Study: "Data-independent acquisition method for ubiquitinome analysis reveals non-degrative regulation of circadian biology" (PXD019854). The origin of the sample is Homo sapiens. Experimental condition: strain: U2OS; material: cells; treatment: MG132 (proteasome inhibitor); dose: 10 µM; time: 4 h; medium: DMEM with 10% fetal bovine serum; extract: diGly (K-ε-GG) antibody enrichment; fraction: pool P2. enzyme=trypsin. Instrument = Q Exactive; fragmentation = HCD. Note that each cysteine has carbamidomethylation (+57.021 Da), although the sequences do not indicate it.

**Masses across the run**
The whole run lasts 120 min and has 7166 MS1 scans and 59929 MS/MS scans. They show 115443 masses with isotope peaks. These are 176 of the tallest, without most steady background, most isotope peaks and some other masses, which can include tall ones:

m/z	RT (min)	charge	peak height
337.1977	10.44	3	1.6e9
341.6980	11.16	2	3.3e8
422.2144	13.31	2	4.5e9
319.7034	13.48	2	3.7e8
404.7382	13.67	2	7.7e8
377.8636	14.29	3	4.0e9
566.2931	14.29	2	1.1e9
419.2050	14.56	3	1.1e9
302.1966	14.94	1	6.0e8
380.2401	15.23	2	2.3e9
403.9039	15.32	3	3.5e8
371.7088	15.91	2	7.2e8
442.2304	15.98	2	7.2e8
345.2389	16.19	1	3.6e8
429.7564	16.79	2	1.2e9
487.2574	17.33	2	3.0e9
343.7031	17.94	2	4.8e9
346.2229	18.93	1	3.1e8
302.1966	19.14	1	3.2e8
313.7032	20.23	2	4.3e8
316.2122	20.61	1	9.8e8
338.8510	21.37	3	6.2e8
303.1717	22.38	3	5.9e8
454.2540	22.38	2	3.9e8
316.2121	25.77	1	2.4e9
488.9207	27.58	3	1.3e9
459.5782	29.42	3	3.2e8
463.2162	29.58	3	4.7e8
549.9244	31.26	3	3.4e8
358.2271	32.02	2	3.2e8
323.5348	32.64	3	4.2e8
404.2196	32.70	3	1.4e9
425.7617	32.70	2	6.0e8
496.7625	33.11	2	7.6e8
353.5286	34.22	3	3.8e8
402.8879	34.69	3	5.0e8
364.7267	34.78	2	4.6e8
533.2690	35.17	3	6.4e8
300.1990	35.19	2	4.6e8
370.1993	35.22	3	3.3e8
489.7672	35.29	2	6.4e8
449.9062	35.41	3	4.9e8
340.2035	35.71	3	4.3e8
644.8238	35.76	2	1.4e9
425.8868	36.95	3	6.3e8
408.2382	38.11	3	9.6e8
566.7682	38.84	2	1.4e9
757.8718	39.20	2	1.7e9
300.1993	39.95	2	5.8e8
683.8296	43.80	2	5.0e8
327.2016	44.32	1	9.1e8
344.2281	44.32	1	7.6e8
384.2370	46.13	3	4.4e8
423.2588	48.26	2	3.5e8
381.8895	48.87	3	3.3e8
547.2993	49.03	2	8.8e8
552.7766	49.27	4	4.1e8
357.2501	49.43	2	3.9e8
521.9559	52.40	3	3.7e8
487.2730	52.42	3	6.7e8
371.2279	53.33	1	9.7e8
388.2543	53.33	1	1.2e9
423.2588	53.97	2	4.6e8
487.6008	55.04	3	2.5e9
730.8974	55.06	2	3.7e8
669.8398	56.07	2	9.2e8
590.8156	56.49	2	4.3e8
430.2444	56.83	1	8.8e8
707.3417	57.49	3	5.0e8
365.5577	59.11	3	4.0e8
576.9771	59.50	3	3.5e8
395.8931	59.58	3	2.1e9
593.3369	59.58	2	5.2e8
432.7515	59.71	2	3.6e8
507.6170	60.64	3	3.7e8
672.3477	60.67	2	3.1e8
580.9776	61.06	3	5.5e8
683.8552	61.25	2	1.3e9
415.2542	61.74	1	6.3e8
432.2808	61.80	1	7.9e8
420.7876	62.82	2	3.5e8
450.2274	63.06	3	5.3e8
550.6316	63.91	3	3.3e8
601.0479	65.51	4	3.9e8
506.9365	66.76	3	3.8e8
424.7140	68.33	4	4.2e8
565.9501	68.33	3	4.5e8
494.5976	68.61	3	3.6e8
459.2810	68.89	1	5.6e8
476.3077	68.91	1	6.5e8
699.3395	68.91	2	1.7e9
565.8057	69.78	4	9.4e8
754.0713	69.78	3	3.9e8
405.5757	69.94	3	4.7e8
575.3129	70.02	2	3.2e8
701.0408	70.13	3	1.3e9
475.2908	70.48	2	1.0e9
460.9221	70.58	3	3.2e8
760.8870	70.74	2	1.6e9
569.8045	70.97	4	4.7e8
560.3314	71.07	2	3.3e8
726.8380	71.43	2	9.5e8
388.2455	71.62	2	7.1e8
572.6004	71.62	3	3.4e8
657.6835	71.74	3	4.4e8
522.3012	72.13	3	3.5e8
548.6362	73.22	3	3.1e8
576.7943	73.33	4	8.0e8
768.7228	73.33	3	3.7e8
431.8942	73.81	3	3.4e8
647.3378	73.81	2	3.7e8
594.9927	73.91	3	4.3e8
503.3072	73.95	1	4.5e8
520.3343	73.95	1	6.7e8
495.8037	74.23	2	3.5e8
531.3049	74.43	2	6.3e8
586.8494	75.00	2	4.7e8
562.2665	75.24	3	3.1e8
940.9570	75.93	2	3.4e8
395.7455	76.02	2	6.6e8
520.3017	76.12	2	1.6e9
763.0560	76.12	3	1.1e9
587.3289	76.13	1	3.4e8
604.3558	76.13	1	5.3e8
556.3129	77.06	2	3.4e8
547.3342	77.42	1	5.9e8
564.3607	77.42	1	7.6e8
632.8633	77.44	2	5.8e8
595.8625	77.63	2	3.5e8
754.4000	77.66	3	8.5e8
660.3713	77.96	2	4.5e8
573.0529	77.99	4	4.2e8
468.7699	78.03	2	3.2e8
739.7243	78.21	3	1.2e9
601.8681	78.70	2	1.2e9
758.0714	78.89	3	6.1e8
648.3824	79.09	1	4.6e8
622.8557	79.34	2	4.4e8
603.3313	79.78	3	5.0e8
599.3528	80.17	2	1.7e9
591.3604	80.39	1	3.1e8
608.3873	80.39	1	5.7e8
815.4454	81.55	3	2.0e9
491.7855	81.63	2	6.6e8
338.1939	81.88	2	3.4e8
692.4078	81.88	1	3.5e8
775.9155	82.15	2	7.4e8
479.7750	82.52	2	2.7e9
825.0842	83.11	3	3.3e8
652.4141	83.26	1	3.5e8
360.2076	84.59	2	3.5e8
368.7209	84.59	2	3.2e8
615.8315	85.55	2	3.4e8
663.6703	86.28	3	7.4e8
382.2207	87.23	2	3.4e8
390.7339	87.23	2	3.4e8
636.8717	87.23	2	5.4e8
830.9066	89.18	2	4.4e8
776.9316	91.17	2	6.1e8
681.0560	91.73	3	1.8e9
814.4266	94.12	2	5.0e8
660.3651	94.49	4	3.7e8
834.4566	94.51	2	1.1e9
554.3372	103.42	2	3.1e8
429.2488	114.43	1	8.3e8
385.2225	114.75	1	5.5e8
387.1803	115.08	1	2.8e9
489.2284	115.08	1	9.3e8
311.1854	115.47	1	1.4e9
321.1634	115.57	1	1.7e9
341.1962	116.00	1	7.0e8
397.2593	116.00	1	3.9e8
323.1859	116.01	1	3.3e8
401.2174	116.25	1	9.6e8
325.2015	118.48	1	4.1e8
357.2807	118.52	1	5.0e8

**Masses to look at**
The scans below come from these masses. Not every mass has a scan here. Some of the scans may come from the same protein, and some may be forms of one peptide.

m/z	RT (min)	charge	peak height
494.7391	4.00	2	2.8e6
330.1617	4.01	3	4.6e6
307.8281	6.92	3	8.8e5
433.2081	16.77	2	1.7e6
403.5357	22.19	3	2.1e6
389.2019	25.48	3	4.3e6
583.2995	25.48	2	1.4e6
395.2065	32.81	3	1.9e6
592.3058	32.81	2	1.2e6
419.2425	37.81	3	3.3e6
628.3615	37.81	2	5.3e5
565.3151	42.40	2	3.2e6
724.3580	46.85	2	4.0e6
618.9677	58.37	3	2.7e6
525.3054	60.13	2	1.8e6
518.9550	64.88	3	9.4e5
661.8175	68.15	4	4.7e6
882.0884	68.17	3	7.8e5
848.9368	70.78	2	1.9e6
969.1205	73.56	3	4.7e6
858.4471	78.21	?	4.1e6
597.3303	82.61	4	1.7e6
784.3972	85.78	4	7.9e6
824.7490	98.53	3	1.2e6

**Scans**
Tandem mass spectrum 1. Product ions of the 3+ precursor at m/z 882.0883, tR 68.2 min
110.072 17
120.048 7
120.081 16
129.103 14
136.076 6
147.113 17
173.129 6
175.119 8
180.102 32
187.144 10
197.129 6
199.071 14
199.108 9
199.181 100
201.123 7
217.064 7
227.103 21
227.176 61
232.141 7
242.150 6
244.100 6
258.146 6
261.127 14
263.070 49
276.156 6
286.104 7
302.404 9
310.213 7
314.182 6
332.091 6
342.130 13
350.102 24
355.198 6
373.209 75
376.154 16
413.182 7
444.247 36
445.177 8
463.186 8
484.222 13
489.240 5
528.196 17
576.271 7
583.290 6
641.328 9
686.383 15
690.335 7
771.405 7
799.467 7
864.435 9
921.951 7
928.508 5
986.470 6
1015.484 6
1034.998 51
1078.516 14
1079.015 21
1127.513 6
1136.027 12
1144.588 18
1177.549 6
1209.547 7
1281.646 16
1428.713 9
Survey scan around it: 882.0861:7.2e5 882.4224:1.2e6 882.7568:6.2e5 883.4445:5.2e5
Interpreted peaks: y(1) (147.113); y(2) (276.156); y(3) (373.209); y(4) (444.247); y(5) (686.383); y(6) (799.467); y(7) (928.508); y(9) (1144.588); y(10) (1281.646); y(10)++ (641.328); y(11) (1428.713); y(12)++ (771.405); y(14)++ (864.435); y(15)++ (921.951); y(16)++ (986.470); y(17)++ (1034.998); y(18)++ (1078.516); y(19)++ (1136.027); y(20)++ (1209.547); b(2) (227.176); b(4) (489.240); b(5) (576.271); y(1)-H2O (129.103); y(2)-H2O (258.146); y(3)-H2O (355.198); y(20)-CH4SO++ (1177.549); b(3)-CH4SO (310.213); b(19)-H2O++ (1127.513); a(2) (199.181); int PE-CO (199.108); int PE (227.103); int LM[+15.9949] (261.127); int M[+15.9949]D (263.070); int K[+114.0429]A (314.182); int M[+15.9949]DS-H2O (332.091); int PED (342.130); int M[+15.9949]DS (350.102); int LM[+15.9949]D (376.154); int LM[+15.9949]DS (463.186); int PEDAD (528.196); immonium H (110.072); immonium F (120.081); y(18)++ isotope (1079.015)
Assignment: ILM[+15.9949]DSPEDADLFHSEEIK[+114.0429]APEK (prob. 99%)
Source protein: 5'-AMP-activated protein kinase subunit beta-1 (PRKAB1, Q9Y478)

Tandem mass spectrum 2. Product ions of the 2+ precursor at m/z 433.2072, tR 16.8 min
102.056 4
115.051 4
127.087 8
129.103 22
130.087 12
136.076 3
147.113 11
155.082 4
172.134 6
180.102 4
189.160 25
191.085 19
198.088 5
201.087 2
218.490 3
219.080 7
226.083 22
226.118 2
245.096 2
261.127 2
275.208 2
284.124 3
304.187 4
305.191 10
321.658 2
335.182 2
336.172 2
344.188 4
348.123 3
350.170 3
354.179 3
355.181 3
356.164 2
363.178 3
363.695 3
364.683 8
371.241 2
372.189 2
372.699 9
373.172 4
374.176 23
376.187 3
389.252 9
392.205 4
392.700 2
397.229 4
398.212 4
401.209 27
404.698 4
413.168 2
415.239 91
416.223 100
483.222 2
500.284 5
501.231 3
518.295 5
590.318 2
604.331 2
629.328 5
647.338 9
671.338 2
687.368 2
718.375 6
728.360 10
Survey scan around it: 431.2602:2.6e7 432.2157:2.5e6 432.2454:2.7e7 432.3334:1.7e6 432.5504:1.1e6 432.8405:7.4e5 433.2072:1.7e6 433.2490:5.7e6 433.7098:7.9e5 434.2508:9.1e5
Interpreted peaks: y(1) (147.113); y(4) (389.252); y(5) (518.295); y(6) (647.338); y(7) (718.375); b(2) (219.080); b(3) (348.123); y(1)-H2O (129.103); y(1)-NH3 (130.087); y(4)-H2O (371.241); y(5)-H2O (500.284); y(6)-H2O (629.328); b(2)-CH4SO (155.082); b(3)-CH4SO (284.124); b(4)-CH4SO (413.168); a(2) (191.085); precursor-CH4SO++ (401.209); immonium E (102.056)
Assignment: M[+15.9949]AEEKGGK (prob. 99%)
Source protein: Cilia- and flagella-associated protein 58 (CFAP58, Q5T655)

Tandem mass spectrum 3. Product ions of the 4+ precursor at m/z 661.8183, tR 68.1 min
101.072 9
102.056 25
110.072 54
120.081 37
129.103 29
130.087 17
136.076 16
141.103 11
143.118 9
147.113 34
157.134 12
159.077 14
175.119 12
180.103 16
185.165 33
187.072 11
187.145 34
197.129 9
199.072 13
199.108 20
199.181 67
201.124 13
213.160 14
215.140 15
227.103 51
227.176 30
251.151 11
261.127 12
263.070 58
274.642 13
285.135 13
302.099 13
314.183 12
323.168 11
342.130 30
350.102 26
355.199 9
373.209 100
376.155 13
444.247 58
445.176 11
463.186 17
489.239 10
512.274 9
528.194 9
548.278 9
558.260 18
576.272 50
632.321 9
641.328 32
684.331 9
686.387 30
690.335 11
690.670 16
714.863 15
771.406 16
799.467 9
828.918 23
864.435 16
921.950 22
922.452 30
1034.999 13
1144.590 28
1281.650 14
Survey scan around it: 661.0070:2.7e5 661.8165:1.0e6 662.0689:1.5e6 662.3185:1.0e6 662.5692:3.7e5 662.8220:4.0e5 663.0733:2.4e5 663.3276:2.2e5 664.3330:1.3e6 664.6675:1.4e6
The same neutral mass as scan 1, at another charge and at about the same time. Recurring here: that scan's y(6), y(9), y(10), y(10)++, y(12)++, y(14)++, y(15)++ and y(17)++.
Interpreted peaks: y(1) (147.113); y(3) (373.209); y(4) (444.247); y(5) (686.387); y(6) (799.467); y(9) (1144.590); y(10) (1281.650); y(10)++ (641.328); y(11)++ (714.863); y(12)++ (771.406); y(13)++ (828.918); y(14)++ (864.435); y(15)++ (921.950); y(17)++ (1034.999); y(17)+++ (690.335); b(2) (227.176); b(4) (489.239); b(5) (576.272); y(1)-H2O (129.103); y(1)-NH3 (130.087); y(3)-H2O (355.199); y(10)-H2O++ (632.321); b(5)-CH4SO (512.274); b(5)-H2O (558.260); a(2) (199.181); a(5) (548.278); int DA-CO (159.077); int DA (187.072); int PE-CO (199.108); int PE (227.103); int LM[+15.9949] (261.127); int M[+15.9949]D (263.070); int FH (285.135); int DAD (302.099); int K[+114.0429]A (314.183); int PED (342.130); int M[+15.9949]DS (350.102); int LM[+15.9949]D (376.155); int LM[+15.9949]DS (463.186); int PEDAD (528.194); immonium E (102.056); immonium H (110.072); immonium F (120.081); y(17)+++ isotope (690.670); y(15)++ isotope (922.452)
Assignment: ILM[+15.9949]DSPEDADLFHSEEIK[+114.0429]APEK (prob. 99%)
Source protein: 5'-AMP-activated protein kinase subunit beta-1 (PRKAB1, Q9Y478)

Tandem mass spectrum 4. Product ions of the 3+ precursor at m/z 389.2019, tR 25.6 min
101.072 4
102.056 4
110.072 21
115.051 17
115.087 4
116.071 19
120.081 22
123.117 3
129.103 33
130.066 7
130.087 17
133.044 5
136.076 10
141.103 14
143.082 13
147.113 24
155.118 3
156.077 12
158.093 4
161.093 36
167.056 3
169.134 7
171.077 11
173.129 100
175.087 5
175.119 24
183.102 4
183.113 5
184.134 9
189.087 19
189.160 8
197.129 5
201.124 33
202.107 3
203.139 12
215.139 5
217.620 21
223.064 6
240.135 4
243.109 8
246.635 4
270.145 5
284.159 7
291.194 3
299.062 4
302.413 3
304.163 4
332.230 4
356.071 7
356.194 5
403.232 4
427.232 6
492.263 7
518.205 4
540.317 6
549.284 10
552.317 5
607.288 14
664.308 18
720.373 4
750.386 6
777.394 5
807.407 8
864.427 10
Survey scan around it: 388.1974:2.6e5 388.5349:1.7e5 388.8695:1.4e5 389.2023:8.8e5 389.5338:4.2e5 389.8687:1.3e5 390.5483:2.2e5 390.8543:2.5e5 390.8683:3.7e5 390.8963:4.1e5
Interpreted peaks: y(1) (147.113); y(3) (549.284); y(4) (664.308); y(5) (777.394); y(6) (864.427); b(2) (189.087); y(1)-H2O (129.103); y(1)-NH3 (130.087); b(2)-H2O (171.077); b(3)-H2O (284.159); a(2) (161.093); int DCK[+114.0429] (518.205); immonium C(cam) (133.044)
Assignment: TSLSLDCK[+114.0429]K (prob. 99%)
Source protein: Very large A-kinase anchor protein (CRYBG3, Q68DQ2)

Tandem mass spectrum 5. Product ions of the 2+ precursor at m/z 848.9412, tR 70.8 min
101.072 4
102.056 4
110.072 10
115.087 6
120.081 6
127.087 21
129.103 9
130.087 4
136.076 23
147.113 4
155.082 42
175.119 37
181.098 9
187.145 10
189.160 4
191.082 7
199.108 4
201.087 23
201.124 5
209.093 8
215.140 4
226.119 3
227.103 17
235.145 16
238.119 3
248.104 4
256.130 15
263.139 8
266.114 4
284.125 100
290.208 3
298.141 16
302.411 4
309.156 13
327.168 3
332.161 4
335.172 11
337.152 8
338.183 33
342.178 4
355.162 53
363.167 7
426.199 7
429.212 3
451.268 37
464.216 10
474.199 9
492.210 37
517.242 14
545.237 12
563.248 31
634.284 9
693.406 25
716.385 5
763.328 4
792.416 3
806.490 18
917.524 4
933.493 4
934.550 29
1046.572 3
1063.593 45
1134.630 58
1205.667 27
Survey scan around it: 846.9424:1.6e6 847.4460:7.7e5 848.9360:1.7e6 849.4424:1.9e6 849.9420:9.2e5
Interpreted peaks: y(1) (175.119); y(2) (338.183); y(3) (451.268); y(4) (693.406); y(5) (806.490); y(6) (934.550); y(7) (1063.593); y(8) (1134.630); y(9) (1205.667); y(11)++ (716.385); b(2) (209.093); b(3) (266.114); b(4) (363.167); b(5) (492.210); b(6) (563.248); b(7) (634.284); b(8) (763.328); y(6)-NH3 (917.524); y(7)-NH3 (1046.572); b(2)-H2O (191.082); b(3)-H2O (248.104); b(5)-H2O (474.199); b(6)-H2O (545.237); a(2) (181.098); a(3) (238.119); a(4) (335.172); a(5) (464.216); int PG-CO (127.087); int PG (155.082); int PE-CO (199.108); int EA (201.087); int PE (227.103); int GPE (284.125); int PEA (298.141); int GPEA (355.162); immonium Q (101.072); immonium E (102.056); immonium Y (136.076)
Assignment: [-17.0265]-QPGPEAAEQLK[+114.0429]LYR (prob. 99%)
Source protein: Cilia- and flagella-associated protein 58 (CFAP58, Q5T655)

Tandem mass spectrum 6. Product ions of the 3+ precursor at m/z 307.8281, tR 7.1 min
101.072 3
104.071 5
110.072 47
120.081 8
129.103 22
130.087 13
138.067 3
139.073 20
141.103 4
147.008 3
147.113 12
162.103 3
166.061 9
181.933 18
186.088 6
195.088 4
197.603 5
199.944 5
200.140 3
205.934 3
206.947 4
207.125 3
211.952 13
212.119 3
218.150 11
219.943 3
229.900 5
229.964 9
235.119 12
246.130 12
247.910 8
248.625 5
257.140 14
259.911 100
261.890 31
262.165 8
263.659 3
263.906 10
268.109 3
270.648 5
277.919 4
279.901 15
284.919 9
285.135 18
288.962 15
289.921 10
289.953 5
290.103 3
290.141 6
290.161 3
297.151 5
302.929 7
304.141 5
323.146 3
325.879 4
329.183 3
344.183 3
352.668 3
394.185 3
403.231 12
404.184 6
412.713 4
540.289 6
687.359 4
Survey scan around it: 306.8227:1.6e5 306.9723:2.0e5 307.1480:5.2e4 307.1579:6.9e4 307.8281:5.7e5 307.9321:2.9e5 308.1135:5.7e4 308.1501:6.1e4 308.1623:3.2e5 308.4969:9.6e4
Interpreted peaks: y(1) (147.113); y(2) (218.150); y(4) (403.231); y(5) (540.289); y(5)++ (270.648); y(6) (687.359); y(6)++ (344.183); y(7)++ (412.713); b(2) (235.119); b(6)++ (352.668); y(1)-H2O (129.103); y(1)-NH3 (130.087); y(2)-H2O (200.140); y(3)-NH3 (329.183); a(2) (207.125); int HGQ (323.146); int HGQA (394.185); immonium Q (101.072); immonium H (110.072); immonium F (120.081)
Assignment: PHFHGQAK (prob. 99%)
Source protein: Very large A-kinase anchor protein (CRYBG3, Q68DQ2)

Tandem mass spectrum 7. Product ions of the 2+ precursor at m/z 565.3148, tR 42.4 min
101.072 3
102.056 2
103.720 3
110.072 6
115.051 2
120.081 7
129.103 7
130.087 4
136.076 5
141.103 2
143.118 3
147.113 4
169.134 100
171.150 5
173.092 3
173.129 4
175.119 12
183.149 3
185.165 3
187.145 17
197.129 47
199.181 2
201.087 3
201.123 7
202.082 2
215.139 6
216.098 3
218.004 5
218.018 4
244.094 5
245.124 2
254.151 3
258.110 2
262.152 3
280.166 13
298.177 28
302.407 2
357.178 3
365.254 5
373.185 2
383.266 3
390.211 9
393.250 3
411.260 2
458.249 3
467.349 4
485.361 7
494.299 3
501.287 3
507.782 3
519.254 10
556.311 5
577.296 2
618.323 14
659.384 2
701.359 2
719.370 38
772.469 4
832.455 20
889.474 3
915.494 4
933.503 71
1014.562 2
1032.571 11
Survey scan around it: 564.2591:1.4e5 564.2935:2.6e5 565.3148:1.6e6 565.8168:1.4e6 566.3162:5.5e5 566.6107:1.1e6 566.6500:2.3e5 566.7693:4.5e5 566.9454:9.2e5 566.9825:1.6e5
Interpreted peaks: y(1) (175.119); y(2) (262.152); y(3) (390.211); y(4) (519.254); y(5) (618.323); y(6) (719.370); y(7) (832.455); y(8) (933.503); y(9) (1032.571); b(2) (197.129); b(3) (298.177); b(4) (411.260); y(2)-NH3 (245.124); y(3)-NH3 (373.185); y(6)-H2O (701.359); y(8)-H2O (915.494); y(8)-H2O++ (458.249); y(9)-H2O (1014.562); y(9)-H2O++ (507.782); b(3)-H2O (280.166); b(4)-H2O (393.250); b(5)-H2O (494.299); a(2) (169.134); a(4) (383.266); precursor-H2O++ (556.311); int VT-CO (173.129); int TL-CO (187.145); int VT (201.123); int TL (215.139); int QS (216.098); int EQ (258.110); int VEQ (357.178); immonium Q (101.072); immonium E (102.056)
Assignment: PVTLTVEQSR (prob. 99%)
Source protein: Transmembrane 9 superfamily member 4 (TM9SF4, Q92544)

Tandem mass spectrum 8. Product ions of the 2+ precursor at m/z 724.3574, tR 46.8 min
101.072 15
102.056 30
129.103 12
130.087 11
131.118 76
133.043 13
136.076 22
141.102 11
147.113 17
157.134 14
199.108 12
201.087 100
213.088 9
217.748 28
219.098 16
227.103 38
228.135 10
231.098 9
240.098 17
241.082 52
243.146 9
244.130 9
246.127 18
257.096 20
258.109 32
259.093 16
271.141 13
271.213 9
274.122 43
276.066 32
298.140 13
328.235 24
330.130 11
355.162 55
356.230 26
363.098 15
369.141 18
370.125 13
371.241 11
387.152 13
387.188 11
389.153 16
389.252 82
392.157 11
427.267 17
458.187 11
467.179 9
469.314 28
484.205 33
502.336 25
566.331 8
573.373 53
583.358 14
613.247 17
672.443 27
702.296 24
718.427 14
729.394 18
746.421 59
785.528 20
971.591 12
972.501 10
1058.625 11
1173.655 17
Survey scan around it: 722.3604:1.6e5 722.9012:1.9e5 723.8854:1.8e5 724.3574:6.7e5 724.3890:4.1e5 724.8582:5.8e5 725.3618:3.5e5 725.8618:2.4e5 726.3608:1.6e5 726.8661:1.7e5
Interpreted peaks: y(2) (219.098); y(6) (702.296); b(2) (356.230); b(3) (469.314); b(4) (583.358); b(5) (746.421); y(2)-H2O (201.087); y(3)-H2O (330.130); y(4)-H2O (458.187); b(4)-NH3 (566.331); b(5)-NH3 (729.394); a(2) (328.235); a(5) (718.427); int PEQ (355.162); int EQE-H2O (369.141); int EQE (387.152); int PEQE (484.205); int PEQEE (613.247); immonium Q (101.072); immonium E (102.056); immonium Y (136.076)
Assignment: K[+114.0429]ILNYPEQEEA (prob. 99%)
Source protein: E3 ubiquitin-protein ligase MARCHF5 (MARCHF5, Q9NX47)

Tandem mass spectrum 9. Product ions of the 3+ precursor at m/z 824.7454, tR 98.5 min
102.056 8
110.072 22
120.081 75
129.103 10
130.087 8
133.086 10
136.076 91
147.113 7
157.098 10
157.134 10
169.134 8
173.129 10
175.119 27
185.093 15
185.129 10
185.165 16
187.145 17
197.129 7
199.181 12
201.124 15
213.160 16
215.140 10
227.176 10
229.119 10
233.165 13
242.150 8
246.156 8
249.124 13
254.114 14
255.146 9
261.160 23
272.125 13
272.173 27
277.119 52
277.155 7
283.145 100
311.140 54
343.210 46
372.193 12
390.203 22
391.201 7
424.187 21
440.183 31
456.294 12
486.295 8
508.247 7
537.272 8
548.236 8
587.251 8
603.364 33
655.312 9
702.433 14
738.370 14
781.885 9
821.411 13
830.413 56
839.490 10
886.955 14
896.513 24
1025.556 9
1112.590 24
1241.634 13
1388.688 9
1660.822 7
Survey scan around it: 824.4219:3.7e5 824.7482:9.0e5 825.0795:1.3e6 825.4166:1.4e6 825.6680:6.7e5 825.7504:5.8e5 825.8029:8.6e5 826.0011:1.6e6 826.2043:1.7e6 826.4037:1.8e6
Interpreted peaks: y(1) (175.119); y(2) (272.173); y(3) (343.210); y(4) (456.294); y(5) (603.364); y(6) (702.433); y(7) (839.490); y(8) (896.513); y(9) (1025.556); y(10) (1112.590); y(11) (1241.634); y(12) (1388.688); y(13)++ (738.370); y(14)++ (781.885); y(15)++ (830.413); y(16)++ (886.955); b(2) (311.140); b(3) (440.183); b(4) (587.251); y(2)-NH3 (255.146); y(15)-H2O++ (821.411); a(2) (283.145); int PS-CO (157.098); int IA-CO (157.134); int PS (185.093); int IA (185.129); int LL-CO (199.181); int LL (227.176); int FL-CO (233.165); int FE-CO (249.124); int PSS-H2O (254.114); int FL (261.160); int PSS (272.125); int FE (277.119); int EFL-H2O (372.193); int EFL (390.203); int FEF (424.187); int FEFL (537.272); int PSSFE (548.236); immonium E (102.056); immonium H (110.072); immonium F (120.081); immonium Y (136.076)
Assignment: YFEFLLPSSFESEGHVFIAPR (prob. 99%)
Source protein: Isoform 2 of Voltage-dependent calcium channel subunit alpha-2/delta-2 (CACNA2D2, Q9NY47-2) (or a close relative)

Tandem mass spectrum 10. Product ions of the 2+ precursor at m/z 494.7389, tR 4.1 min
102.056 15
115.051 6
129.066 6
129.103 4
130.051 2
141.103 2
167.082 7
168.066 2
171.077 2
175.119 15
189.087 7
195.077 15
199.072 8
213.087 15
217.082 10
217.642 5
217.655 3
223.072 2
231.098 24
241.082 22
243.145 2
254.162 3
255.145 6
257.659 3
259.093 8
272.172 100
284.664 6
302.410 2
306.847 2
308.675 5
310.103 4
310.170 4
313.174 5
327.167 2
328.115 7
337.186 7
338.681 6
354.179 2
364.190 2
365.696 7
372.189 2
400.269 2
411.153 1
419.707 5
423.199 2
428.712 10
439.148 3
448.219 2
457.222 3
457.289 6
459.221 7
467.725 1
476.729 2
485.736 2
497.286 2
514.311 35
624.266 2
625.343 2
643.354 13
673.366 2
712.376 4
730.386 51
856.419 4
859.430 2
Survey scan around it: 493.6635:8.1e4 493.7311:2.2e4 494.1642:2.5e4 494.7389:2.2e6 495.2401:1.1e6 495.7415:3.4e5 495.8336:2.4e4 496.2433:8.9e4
Interpreted peaks: y(1) (175.119); y(2) (272.172); y(3) (514.311); y(4) (643.354); y(5) (730.386); y(5)++ (365.696); y(6) (859.430); b(2) (259.093); y(2)-H2O (254.162); y(2)-NH3 (255.145); y(3)-NH3 (497.286); y(4)-H2O (625.343); y(4)-H2O++ (313.174); y(5)-H2O (712.376); b(2)-H2O (241.082); b(3)-H2O (328.115); a(1) (102.056); a(2) (231.098); precursor-H2O++ (485.736); int ES-CO (189.087); int ES-H2O (199.072); int ES (217.082); int EK[+114.0429]-H2O (354.179); int EK[+114.0429] (372.189); int SEK[+114.0429] (459.221)
Assignment: EESEK[+114.0429]PR (prob. 99%)
Source protein: Chromobox protein homolog 1 (CBX1, P83916)

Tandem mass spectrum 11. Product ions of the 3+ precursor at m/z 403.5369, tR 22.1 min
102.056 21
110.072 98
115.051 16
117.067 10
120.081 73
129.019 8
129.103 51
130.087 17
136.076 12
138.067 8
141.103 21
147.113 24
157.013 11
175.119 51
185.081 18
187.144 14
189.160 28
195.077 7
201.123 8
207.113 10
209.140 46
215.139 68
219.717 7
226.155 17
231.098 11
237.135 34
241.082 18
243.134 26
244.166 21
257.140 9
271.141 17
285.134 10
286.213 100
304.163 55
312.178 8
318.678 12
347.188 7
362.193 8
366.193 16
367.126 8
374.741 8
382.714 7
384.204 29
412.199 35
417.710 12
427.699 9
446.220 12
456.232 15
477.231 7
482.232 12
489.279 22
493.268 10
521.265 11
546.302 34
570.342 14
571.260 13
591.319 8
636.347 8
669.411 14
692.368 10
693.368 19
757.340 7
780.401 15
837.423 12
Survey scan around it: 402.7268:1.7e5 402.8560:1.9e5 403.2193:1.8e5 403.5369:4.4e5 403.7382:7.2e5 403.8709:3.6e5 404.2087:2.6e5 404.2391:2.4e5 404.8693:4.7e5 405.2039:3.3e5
Interpreted peaks: y(1) (175.119); y(2) (304.163); y(3) (546.302); y(4) (693.368); y(4)++ (347.188); y(5) (780.401); y(6) (837.423); b(2) (243.134); a(2) (215.139); immonium E (102.056); immonium F (120.081)
Assignment: LEEGSFK[+114.0429]ER (prob. 99%)
Source protein: Transcription elongation factor A protein-like 1 (TCEAL1, Q15170)

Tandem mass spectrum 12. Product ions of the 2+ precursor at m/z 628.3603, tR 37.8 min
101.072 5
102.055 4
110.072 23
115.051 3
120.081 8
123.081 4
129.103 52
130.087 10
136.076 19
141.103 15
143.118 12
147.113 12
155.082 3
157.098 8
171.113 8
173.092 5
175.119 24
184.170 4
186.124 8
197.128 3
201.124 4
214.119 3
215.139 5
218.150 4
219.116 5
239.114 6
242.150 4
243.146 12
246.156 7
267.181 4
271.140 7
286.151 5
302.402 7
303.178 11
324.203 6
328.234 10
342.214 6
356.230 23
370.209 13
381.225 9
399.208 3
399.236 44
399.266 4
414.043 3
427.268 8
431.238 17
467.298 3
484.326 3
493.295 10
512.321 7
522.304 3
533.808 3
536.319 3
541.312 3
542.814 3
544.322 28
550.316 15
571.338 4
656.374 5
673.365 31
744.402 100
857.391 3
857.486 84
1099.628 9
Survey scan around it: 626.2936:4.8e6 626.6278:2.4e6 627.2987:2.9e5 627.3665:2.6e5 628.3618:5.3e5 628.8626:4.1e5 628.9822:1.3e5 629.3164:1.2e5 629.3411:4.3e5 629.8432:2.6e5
Interpreted peaks: y(1) (175.119); y(2) (303.178); y(3) (431.238); y(4) (544.322); y(5) (673.365); y(6) (744.402); y(7) (857.486); y(8) (1099.628); y(8)++ (550.316); b(2) (157.098); b(3) (399.236); b(4) (512.321); y(2)-NH3 (286.151); b(3)-H2O (381.225); a(2) (129.103); a(4) (484.326); int LQ (242.150); int K[+114.0429]L-CO (328.234); int VK[+114.0429] (342.214); int K[+114.0429]L (356.230); int LQQ (370.209); int K[+114.0429]LA (427.268); immonium Q (101.072); immonium E (102.055)
Assignment: GVK[+114.0429]LAELQQR (prob. 99%)
Source protein: Vesicle-associated membrane protein 5 (VAMP5, O95183)

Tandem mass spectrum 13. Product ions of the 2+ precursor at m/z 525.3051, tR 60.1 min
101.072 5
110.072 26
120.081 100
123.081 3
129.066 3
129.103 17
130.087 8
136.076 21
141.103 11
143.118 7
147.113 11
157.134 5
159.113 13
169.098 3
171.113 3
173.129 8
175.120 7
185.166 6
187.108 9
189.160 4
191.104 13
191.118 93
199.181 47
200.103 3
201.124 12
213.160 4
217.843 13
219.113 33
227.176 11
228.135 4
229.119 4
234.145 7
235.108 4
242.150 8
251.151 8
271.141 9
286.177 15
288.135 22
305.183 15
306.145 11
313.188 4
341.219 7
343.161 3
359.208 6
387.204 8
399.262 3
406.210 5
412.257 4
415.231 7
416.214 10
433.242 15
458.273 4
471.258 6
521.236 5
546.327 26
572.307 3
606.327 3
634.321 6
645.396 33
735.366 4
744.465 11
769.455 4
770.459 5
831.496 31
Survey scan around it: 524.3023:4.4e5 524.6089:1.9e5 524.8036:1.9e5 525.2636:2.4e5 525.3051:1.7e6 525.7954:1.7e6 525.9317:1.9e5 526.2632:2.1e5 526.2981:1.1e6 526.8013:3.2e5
Interpreted peaks: y(1) (147.113); y(2) (234.145); y(3) (305.183); y(4) (433.242); y(5) (546.327); y(6) (645.396); y(7) (744.465); y(8) (831.496); b(2) (219.113); b(3) (306.145); y(1)-H2O (129.103); y(1)-NH3 (130.087); y(4)-H2O (415.231); y(4)-NH3 (416.214); b(3)-H2O (288.135); b(4)-H2O (387.204); a(2) (191.118); int SV-CO (159.113); int SV-H2O (169.098); int VI-CO (185.166); int SV (187.108); int QA (200.103); int VI (213.160); int FS (235.108); int IQ (242.150); int SVV (286.177); int IQA (313.188); int VIQ (341.219); int SVVI (399.262); int VIQA (412.257); immonium Q (101.072); immonium F (120.081)
Assignment: AFSVVIQASK (prob. 99%)
Source protein: snRNA-activating protein complex subunit 1 (SNAPC1, Q16533)

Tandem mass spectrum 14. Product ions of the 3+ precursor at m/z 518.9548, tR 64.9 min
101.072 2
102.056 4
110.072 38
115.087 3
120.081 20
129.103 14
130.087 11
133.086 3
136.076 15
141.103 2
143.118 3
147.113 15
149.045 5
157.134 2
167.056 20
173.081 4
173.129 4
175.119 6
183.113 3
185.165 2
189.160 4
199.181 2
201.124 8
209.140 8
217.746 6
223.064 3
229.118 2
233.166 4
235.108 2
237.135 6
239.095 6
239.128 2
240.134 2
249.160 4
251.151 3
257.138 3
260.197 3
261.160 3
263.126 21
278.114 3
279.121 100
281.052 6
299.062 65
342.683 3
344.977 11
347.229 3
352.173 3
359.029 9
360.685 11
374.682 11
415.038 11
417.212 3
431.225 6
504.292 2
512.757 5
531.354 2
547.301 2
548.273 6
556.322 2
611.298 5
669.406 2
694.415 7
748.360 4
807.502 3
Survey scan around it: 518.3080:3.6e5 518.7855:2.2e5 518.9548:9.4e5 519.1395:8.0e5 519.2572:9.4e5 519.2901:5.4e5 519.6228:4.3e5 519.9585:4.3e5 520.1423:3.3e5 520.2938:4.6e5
Interpreted peaks: y(1) (147.113); y(2) (260.197); y(3) (347.229); y(5) (531.354); y(6) (694.415); y(7) (807.502); b(2) (237.135); b(5) (611.298); b(6) (748.360); b(6)++ (374.682); b(7)++ (431.225); b(8)++ (512.757); b(9)++ (548.273); y(1)-H2O (129.103); y(1)-NH3 (130.087); b(5)-CH4SO (547.301); a(2) (209.140); immonium H (110.072); immonium Y (136.076)
Assignment: HVM[+15.9949]LNHLYALSIK (prob. 99%)
Source protein: 5'-AMP-activated protein kinase subunit beta-1 (PRKAB1, Q9Y478) (or a close relative)

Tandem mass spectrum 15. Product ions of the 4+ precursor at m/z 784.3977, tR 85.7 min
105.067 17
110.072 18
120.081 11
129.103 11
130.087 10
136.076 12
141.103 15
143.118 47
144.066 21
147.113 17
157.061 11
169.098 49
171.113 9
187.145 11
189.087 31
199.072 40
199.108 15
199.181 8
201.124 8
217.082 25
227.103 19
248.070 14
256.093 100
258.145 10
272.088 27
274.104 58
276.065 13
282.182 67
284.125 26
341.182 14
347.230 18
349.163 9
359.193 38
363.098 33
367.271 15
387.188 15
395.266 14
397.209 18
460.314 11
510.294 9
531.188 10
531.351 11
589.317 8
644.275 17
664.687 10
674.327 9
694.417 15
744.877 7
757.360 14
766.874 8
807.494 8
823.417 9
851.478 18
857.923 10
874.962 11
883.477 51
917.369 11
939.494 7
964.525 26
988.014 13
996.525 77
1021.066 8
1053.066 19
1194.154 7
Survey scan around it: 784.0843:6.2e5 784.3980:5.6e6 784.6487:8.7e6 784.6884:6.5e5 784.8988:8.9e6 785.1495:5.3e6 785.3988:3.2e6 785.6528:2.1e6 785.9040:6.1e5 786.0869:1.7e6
Against scan 14, the neutral mass is about 1579.72 Da heavier. The peaks in common include scan 14's y(1), y(3), y(5), y(6) and y(7).
Interpreted peaks: y(1) (147.113); y(3) (347.230); y(4) (460.314); y(5) (531.351); y(6) (694.417); y(7) (807.494); y(15)++ (883.477); y(15)+++ (589.317); y(17)++ (996.525); y(17)+++ (664.687); y(18)++ (1053.066); b(2) (217.082); b(3) (274.104); b(4) (387.188); b(9) (917.369); y(1)-H2O (129.103); y(1)-NH3 (130.087); y(15)-CH4SO++ (851.478); y(15)-NH3++ (874.962); y(17)-CH4SO++ (964.525); y(17)-NH3++ (988.014); y(18)-CH4SO++ (1021.066); b(2)-H2O (199.072); b(3)-H2O (256.093); a(2) (189.087); a(4) (359.193); int PA-CO (141.103); int GI-CO (143.118); int PA (169.098); int GI (171.113); int PE-CO (199.108); int IS (201.124); int PE (227.103); int SC (248.070); int GIS (258.145); int CD (276.065); int PAL (282.182); int DPA (284.125); int PNH (349.163); int SCD (363.098); int PALL (395.266); int DPAL (397.209); int PEPNHV (674.327); immonium H (110.072); immonium Y (136.076)
Assignment: DTGISCDPALLPEPNHVM[+15.9949]LNHLYALSIK (prob. 90%)
Source protein: 5'-AMP-activated protein kinase subunit beta-1 (PRKAB1, Q9Y478)

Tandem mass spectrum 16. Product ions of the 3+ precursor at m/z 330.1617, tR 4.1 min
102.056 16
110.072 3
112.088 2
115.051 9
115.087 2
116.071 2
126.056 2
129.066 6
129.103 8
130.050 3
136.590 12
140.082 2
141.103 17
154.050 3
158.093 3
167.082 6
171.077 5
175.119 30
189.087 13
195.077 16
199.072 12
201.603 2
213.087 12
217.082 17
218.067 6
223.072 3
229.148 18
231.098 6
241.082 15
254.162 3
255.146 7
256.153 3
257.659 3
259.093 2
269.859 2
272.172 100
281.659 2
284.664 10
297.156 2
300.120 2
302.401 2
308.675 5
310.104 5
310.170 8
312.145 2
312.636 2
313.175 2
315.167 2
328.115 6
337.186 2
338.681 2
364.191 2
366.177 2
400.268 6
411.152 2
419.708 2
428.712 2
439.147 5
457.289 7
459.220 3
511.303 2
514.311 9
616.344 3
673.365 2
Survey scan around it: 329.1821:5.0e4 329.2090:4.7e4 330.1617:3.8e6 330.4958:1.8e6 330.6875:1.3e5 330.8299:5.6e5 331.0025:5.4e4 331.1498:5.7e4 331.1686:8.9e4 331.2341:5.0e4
Same neutral mass as scan 10, at another charge and at about the same time. Recurring here: that scan's b(2), y(1), y(2) and y(3).
Interpreted peaks: y(1) (175.119); y(2) (272.172); y(2)++ (136.590); y(3) (514.311); y(3)++ (257.659); b(2) (259.093); y(1)-NH3 (158.093); y(2)-H2O (254.162); y(2)-NH3 (255.146); y(4)-H2O++ (313.175); b(2)-H2O (241.082); b(3)-H2O (328.115); a(1) (102.056); a(2) (231.098); int ES-CO (189.087); int ES-H2O (199.072); int ES (217.082); int SEK[+114.0429] (459.220); immonium R-NH3 (112.088)
Assignment: EESEK[+114.0429]PR (prob. 95%)
Source protein: Chromobox protein homolog 1 (CBX1, P83916)

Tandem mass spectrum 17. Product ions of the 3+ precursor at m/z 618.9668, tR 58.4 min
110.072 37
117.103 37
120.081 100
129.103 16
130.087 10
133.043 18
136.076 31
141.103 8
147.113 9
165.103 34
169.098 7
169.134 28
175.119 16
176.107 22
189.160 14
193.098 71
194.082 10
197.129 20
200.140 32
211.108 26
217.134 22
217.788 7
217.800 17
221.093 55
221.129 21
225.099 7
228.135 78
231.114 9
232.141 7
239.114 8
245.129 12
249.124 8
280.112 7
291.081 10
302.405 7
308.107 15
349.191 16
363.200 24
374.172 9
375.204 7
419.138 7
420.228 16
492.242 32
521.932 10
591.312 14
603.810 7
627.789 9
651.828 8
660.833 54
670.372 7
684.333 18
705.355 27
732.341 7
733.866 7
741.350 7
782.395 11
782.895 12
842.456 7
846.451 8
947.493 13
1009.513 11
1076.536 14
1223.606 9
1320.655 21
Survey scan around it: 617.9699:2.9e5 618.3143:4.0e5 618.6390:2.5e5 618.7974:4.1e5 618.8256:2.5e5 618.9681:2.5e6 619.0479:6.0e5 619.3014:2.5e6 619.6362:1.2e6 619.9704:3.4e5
Interpreted peaks: y(1) (175.119); y(3) (363.200); y(4) (492.242); y(5) (591.312); y(6) (705.355); y(7) (947.493); y(8) (1076.536); y(9) (1223.606); y(10) (1320.655); y(10)++ (660.833); b(2) (228.135); b(3) (375.204); y(10)-H2O++ (651.828); y(11)-NH3++ (732.341); b(2)-NH3 (211.108); a(2) (200.140); int PFE (374.172); immonium F (120.081); immonium C(cam) (133.043)
Assignment: VQFCPFEK[+114.0429]NVESTR (prob. 99%)
Source protein: Large ribosomal subunit protein mL53 (MRPL53, Q96EL3)

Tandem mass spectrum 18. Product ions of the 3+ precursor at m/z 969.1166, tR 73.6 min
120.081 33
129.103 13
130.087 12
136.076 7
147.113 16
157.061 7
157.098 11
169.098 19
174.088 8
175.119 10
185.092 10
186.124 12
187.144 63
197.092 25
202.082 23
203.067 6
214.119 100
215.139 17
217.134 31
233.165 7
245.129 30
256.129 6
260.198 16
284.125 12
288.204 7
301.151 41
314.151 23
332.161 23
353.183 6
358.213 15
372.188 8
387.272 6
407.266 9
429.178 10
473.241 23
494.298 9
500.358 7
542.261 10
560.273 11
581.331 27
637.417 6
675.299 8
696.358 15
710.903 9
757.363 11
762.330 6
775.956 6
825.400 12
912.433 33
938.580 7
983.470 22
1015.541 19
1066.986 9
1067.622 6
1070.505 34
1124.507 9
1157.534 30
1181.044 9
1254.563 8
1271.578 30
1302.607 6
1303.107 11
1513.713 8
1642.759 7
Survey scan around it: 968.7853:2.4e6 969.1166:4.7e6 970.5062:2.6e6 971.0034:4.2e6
Interpreted peaks: y(1) (147.113); y(2) (260.198); y(3) (407.266); y(4) (494.298); y(5) (581.331); y(6) (696.358); y(7) (825.400); y(8) (912.433); y(9) (983.470); y(10) (1070.505); y(11) (1157.534); y(12) (1271.578); y(13) (1513.713); y(13)++ (757.363); y(14) (1642.759); y(23)++ (1302.607); b(2) (214.119); b(3) (301.151); y(1)-H2O (129.103); y(1)-NH3 (130.087); b(2)-NH3 (197.092); b(3)-NH3 (284.125); a(2) (186.124); int SP-CO (157.098); int NS-CO (174.088); int SP (185.092); int NS (202.082); int DS (203.067); int PF-CO (217.134); int PF (245.129); int SPF-H2O (314.151); int SPF (332.161); int PFL (358.213); int EK[+114.0429] (372.188); int PFLD (473.241); int PFLDS (560.273); int PFLDSD (675.299); immonium F (120.081); y(23)++ isotope (1303.107)
Assignment: VNSPFLDSDSSLEK[+114.0429]NSSASEDSSFLK as its M+1 isotope (prob. 99%)
Source protein: Very large A-kinase anchor protein (CRYBG3, Q68DQ2)

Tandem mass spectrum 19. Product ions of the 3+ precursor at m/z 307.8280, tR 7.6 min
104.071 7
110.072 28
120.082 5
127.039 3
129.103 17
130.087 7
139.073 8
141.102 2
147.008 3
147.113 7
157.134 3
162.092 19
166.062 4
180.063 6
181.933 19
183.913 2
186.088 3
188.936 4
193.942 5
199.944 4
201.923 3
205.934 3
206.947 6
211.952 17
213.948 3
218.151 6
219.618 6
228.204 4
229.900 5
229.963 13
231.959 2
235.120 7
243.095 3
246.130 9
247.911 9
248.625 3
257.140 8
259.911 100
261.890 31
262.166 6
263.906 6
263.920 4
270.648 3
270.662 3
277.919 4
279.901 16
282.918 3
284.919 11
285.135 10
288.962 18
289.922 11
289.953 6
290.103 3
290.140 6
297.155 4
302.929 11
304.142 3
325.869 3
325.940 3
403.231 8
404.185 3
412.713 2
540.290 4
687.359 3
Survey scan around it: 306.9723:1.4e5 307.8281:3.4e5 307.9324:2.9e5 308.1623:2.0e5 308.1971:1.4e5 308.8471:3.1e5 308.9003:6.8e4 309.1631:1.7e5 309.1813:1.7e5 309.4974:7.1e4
The same precursor as scan 6. The peaks in common include scan 6's b(2), y(1), y(2), y(4), y(5), y(5)++, y(6) and y(7)++.
Interpreted peaks: y(1) (147.113); y(2) (218.151); y(4) (403.231); y(5) (540.290); y(5)++ (270.648); y(6) (687.359); y(7)++ (412.713); b(2) (235.120); y(1)-H2O (129.103); y(1)-NH3 (130.087); immonium H (110.072); immonium F (120.082)
Assignment: PHFHGQAK (prob. 90%)
Source protein: Very large A-kinase anchor protein (CRYBG3, Q68DQ2)

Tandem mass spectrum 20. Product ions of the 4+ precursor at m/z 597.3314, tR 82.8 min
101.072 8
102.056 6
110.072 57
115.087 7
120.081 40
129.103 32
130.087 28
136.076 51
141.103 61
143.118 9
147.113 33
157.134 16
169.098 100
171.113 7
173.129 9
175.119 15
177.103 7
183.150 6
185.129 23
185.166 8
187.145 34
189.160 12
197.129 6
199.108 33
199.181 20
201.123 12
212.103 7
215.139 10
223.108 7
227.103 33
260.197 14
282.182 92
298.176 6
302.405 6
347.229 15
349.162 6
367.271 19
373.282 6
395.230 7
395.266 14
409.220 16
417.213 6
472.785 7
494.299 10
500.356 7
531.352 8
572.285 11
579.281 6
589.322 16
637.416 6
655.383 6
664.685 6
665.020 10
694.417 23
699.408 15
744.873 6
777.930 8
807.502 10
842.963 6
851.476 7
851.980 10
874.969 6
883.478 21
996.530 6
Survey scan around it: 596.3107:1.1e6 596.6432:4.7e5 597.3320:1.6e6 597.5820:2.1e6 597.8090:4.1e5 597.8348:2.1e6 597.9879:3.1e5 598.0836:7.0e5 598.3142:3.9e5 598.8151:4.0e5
Against scan 15, this peptide measures about 748.27 Da lighter. The peaks in common include scan 15's y(3), y(5), y(6), y(7), y(15)++, y(15)+++, y(17)++ and y(17)+++. Moved by the same mass: scan 15's b(9) to 169.098 (b(2) here).
Interpreted peaks: y(1) (147.113); y(2) (260.197); y(3) (347.229); y(5) (531.352); y(6) (694.417); y(7) (807.502); y(8)++ (472.785); y(13)++ (777.930); y(15)++ (883.478); y(15)+++ (589.322); y(17)++ (996.530); y(17)+++ (664.685); b(2) (169.098); b(3) (282.182); b(4) (395.266); y(1)-H2O (129.103); y(1)-NH3 (130.087); y(15)-CH4SO++ (851.476); y(15)-NH3++ (874.969); a(2) (141.103); a(4) (367.271); int AL-CO (157.134); int LS-CO (173.129); int AL (185.129); int PE-CO (199.108); int LS (201.123); int PN (212.103); int PE (227.103); int PNH (349.162); immonium E (102.056); immonium H (110.072); immonium Y (136.076); y(17)+++ isotope (665.020); y(15)-CH4SO++ isotope (851.980)
Assignment: PALLPEPNHVM[+15.9949]LNHLYALSIK (prob. 95%)
Source protein: 5'-AMP-activated protein kinase subunit beta-1 (PRKAB1, Q9Y478) (or a close relative)

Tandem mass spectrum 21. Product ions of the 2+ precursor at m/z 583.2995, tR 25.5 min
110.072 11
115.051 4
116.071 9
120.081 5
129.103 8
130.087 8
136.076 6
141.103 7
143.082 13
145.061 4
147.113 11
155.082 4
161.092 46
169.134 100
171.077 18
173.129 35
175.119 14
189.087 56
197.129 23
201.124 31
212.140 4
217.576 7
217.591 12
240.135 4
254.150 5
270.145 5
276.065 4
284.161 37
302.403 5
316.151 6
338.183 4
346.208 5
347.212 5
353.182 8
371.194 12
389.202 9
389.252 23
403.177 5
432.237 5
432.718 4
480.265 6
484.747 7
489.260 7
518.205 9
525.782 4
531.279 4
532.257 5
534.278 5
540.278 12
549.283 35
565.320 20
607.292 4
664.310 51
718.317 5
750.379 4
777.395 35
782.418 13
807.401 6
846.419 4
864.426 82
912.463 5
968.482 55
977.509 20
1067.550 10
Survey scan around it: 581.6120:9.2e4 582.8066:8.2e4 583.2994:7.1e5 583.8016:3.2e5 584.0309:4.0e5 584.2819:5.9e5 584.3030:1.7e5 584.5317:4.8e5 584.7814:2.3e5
The same neutral mass as scan 4, at another charge and at about the same time. The peaks in common include scan 4's b(2), y(1), y(3), y(4), y(5) and y(6).
Interpreted peaks: y(1) (147.113); y(2) (389.252); y(3) (549.283); y(4) (664.310); y(5) (777.395); y(6) (864.426); y(6)++ (432.718); y(7) (977.509); y(7)++ (489.260); b(2) (189.087); b(4) (389.202); y(1)-H2O (129.103); y(1)-NH3 (130.087); y(3)-NH3 (532.257); y(6)-H2O (846.419); b(2)-H2O (171.077); b(3)-H2O (284.161); b(4)-H2O (371.194); a(2) (161.092); int SL-CO (173.129); int SL (201.124); int DC (276.065); int SLD (316.151); int CK[+114.0429] (403.177); int DCK[+114.0429] (518.205)
Assignment: TSLSLDCK[+114.0429]K (prob. 99%)
Source protein: Very large A-kinase anchor protein (CRYBG3, Q68DQ2)

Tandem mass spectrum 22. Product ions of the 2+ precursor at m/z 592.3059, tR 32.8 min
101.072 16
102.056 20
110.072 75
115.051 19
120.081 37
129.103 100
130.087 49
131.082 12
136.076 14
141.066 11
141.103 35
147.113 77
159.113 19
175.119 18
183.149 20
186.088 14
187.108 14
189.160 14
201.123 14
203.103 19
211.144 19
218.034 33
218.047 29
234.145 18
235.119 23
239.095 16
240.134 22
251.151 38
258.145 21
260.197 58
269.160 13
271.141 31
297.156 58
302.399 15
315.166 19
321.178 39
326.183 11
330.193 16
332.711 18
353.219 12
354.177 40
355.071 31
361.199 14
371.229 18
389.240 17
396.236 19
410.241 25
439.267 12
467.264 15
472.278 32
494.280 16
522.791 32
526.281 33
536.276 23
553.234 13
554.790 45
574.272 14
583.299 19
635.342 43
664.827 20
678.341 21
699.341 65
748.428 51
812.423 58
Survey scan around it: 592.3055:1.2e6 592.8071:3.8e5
Interpreted peaks: y(1) (147.113); y(2) (260.197); y(3) (389.240); y(4) (536.276); y(5) (699.341); y(6) (812.423); y(1)-H2O (129.103); y(1)-NH3 (130.087); y(3)-H2O (371.229); y(4)-CH4SO (472.278); y(5)-CH4SO (635.342); y(6)-CH4SO (748.428); b(2)-H2O (354.177); b(3)-H2O (467.264); a(1) (102.056); precursor-H2O++ (583.299); int LYM[+15.9949]E (553.234); immonium Y (136.076)
Assignment: EK[+114.0429]LYM[+15.9949]ELK (prob. 98%)
Source protein: Cilia- and flagella-associated protein 58 (CFAP58, Q5T655)

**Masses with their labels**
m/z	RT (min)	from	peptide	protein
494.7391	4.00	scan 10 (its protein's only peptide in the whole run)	EESEK[+114.0429]PR	CBX1 (rests on one peptide)
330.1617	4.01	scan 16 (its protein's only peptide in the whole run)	EESEK[+114.0429]PR	CBX1 (rests on one peptide)
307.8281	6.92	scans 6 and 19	PHFHGQAK	CRYBG3
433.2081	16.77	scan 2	M[+15.9949]AEEKGGK	CFAP58
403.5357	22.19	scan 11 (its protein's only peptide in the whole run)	LEEGSFK[+114.0429]ER	TCEAL1 (rests on one peptide)
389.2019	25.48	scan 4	TSLSLDCK[+114.0429]K	CRYBG3
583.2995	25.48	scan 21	TSLSLDCK[+114.0429]K	CRYBG3
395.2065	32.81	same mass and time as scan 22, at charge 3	EK[+114.0429]LYM[+15.9949]ELK	CFAP58
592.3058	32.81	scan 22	EK[+114.0429]LYM[+15.9949]ELK	CFAP58
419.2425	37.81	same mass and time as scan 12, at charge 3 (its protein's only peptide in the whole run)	GVK[+114.0429]LAELQQR	VAMP5 (rests on one peptide)
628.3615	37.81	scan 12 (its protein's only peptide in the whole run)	GVK[+114.0429]LAELQQR	VAMP5 (rests on one peptide)
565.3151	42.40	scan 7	PVTLTVEQSR	TM9SF4
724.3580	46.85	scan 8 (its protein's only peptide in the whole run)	K[+114.0429]ILNYPEQEEA	MARCHF5 (rests on one peptide)
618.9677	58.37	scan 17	VQFCPFEK[+114.0429]NVESTR	MRPL53
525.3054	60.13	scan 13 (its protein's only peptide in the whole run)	AFSVVIQASK	SNAPC1 (rests on one peptide)
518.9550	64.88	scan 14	HVM[+15.9949]LNHLYALSIK	PRKAB1 (or a close relative)
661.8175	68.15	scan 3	ILM[+15.9949]DSPEDADLFHSEEIK[+114.0429]APEK	PRKAB1
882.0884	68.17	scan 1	ILM[+15.9949]DSPEDADLFHSEEIK[+114.0429]APEK	PRKAB1
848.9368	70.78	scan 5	[-17.0265]-QPGPEAAEQLK[+114.0429]LYR	CFAP58
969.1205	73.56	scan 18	VNSPFLDSDSSLEK[+114.0429]NSSASEDSSFLK as its M+1 isotope	CRYBG3
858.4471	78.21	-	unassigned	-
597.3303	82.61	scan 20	PALLPEPNHVM[+15.9949]LNHLYALSIK	PRKAB1 (or a close relative)
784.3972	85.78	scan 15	DTGISCDPALLPEPNHVM[+15.9949]LNHLYALSIK	PRKAB1
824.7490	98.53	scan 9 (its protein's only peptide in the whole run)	YFEFLLPSSFESEGHVFIAPR	CACNA2D2 (or a close relative) (rests on one peptide)

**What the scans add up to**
- Scans 1, 3, 14, 15 and 20: 4 peptides of 5'-AMP-activated protein kinase subunit beta-1 (PRKAB1, Q9Y478). These scans cover residues 36-57 and 218-245 of its 270 residues. 2 of the peptides could also come from a close relative.
- Scans 2, 5 and 22: 3 peptides of Cilia- and flagella-associated protein 58 (CFAP58, Q5T655). These scans cover residues 1-8, 755-762 and 768-781 of its 872 residues.
- Scans 4, 6, 18, 19 and 21: 3 peptides of Very large A-kinase anchor protein (CRYBG3, Q68DQ2). These scans cover residues 641-649, 1005-1030 and 2487-2494 of its 2970 residues.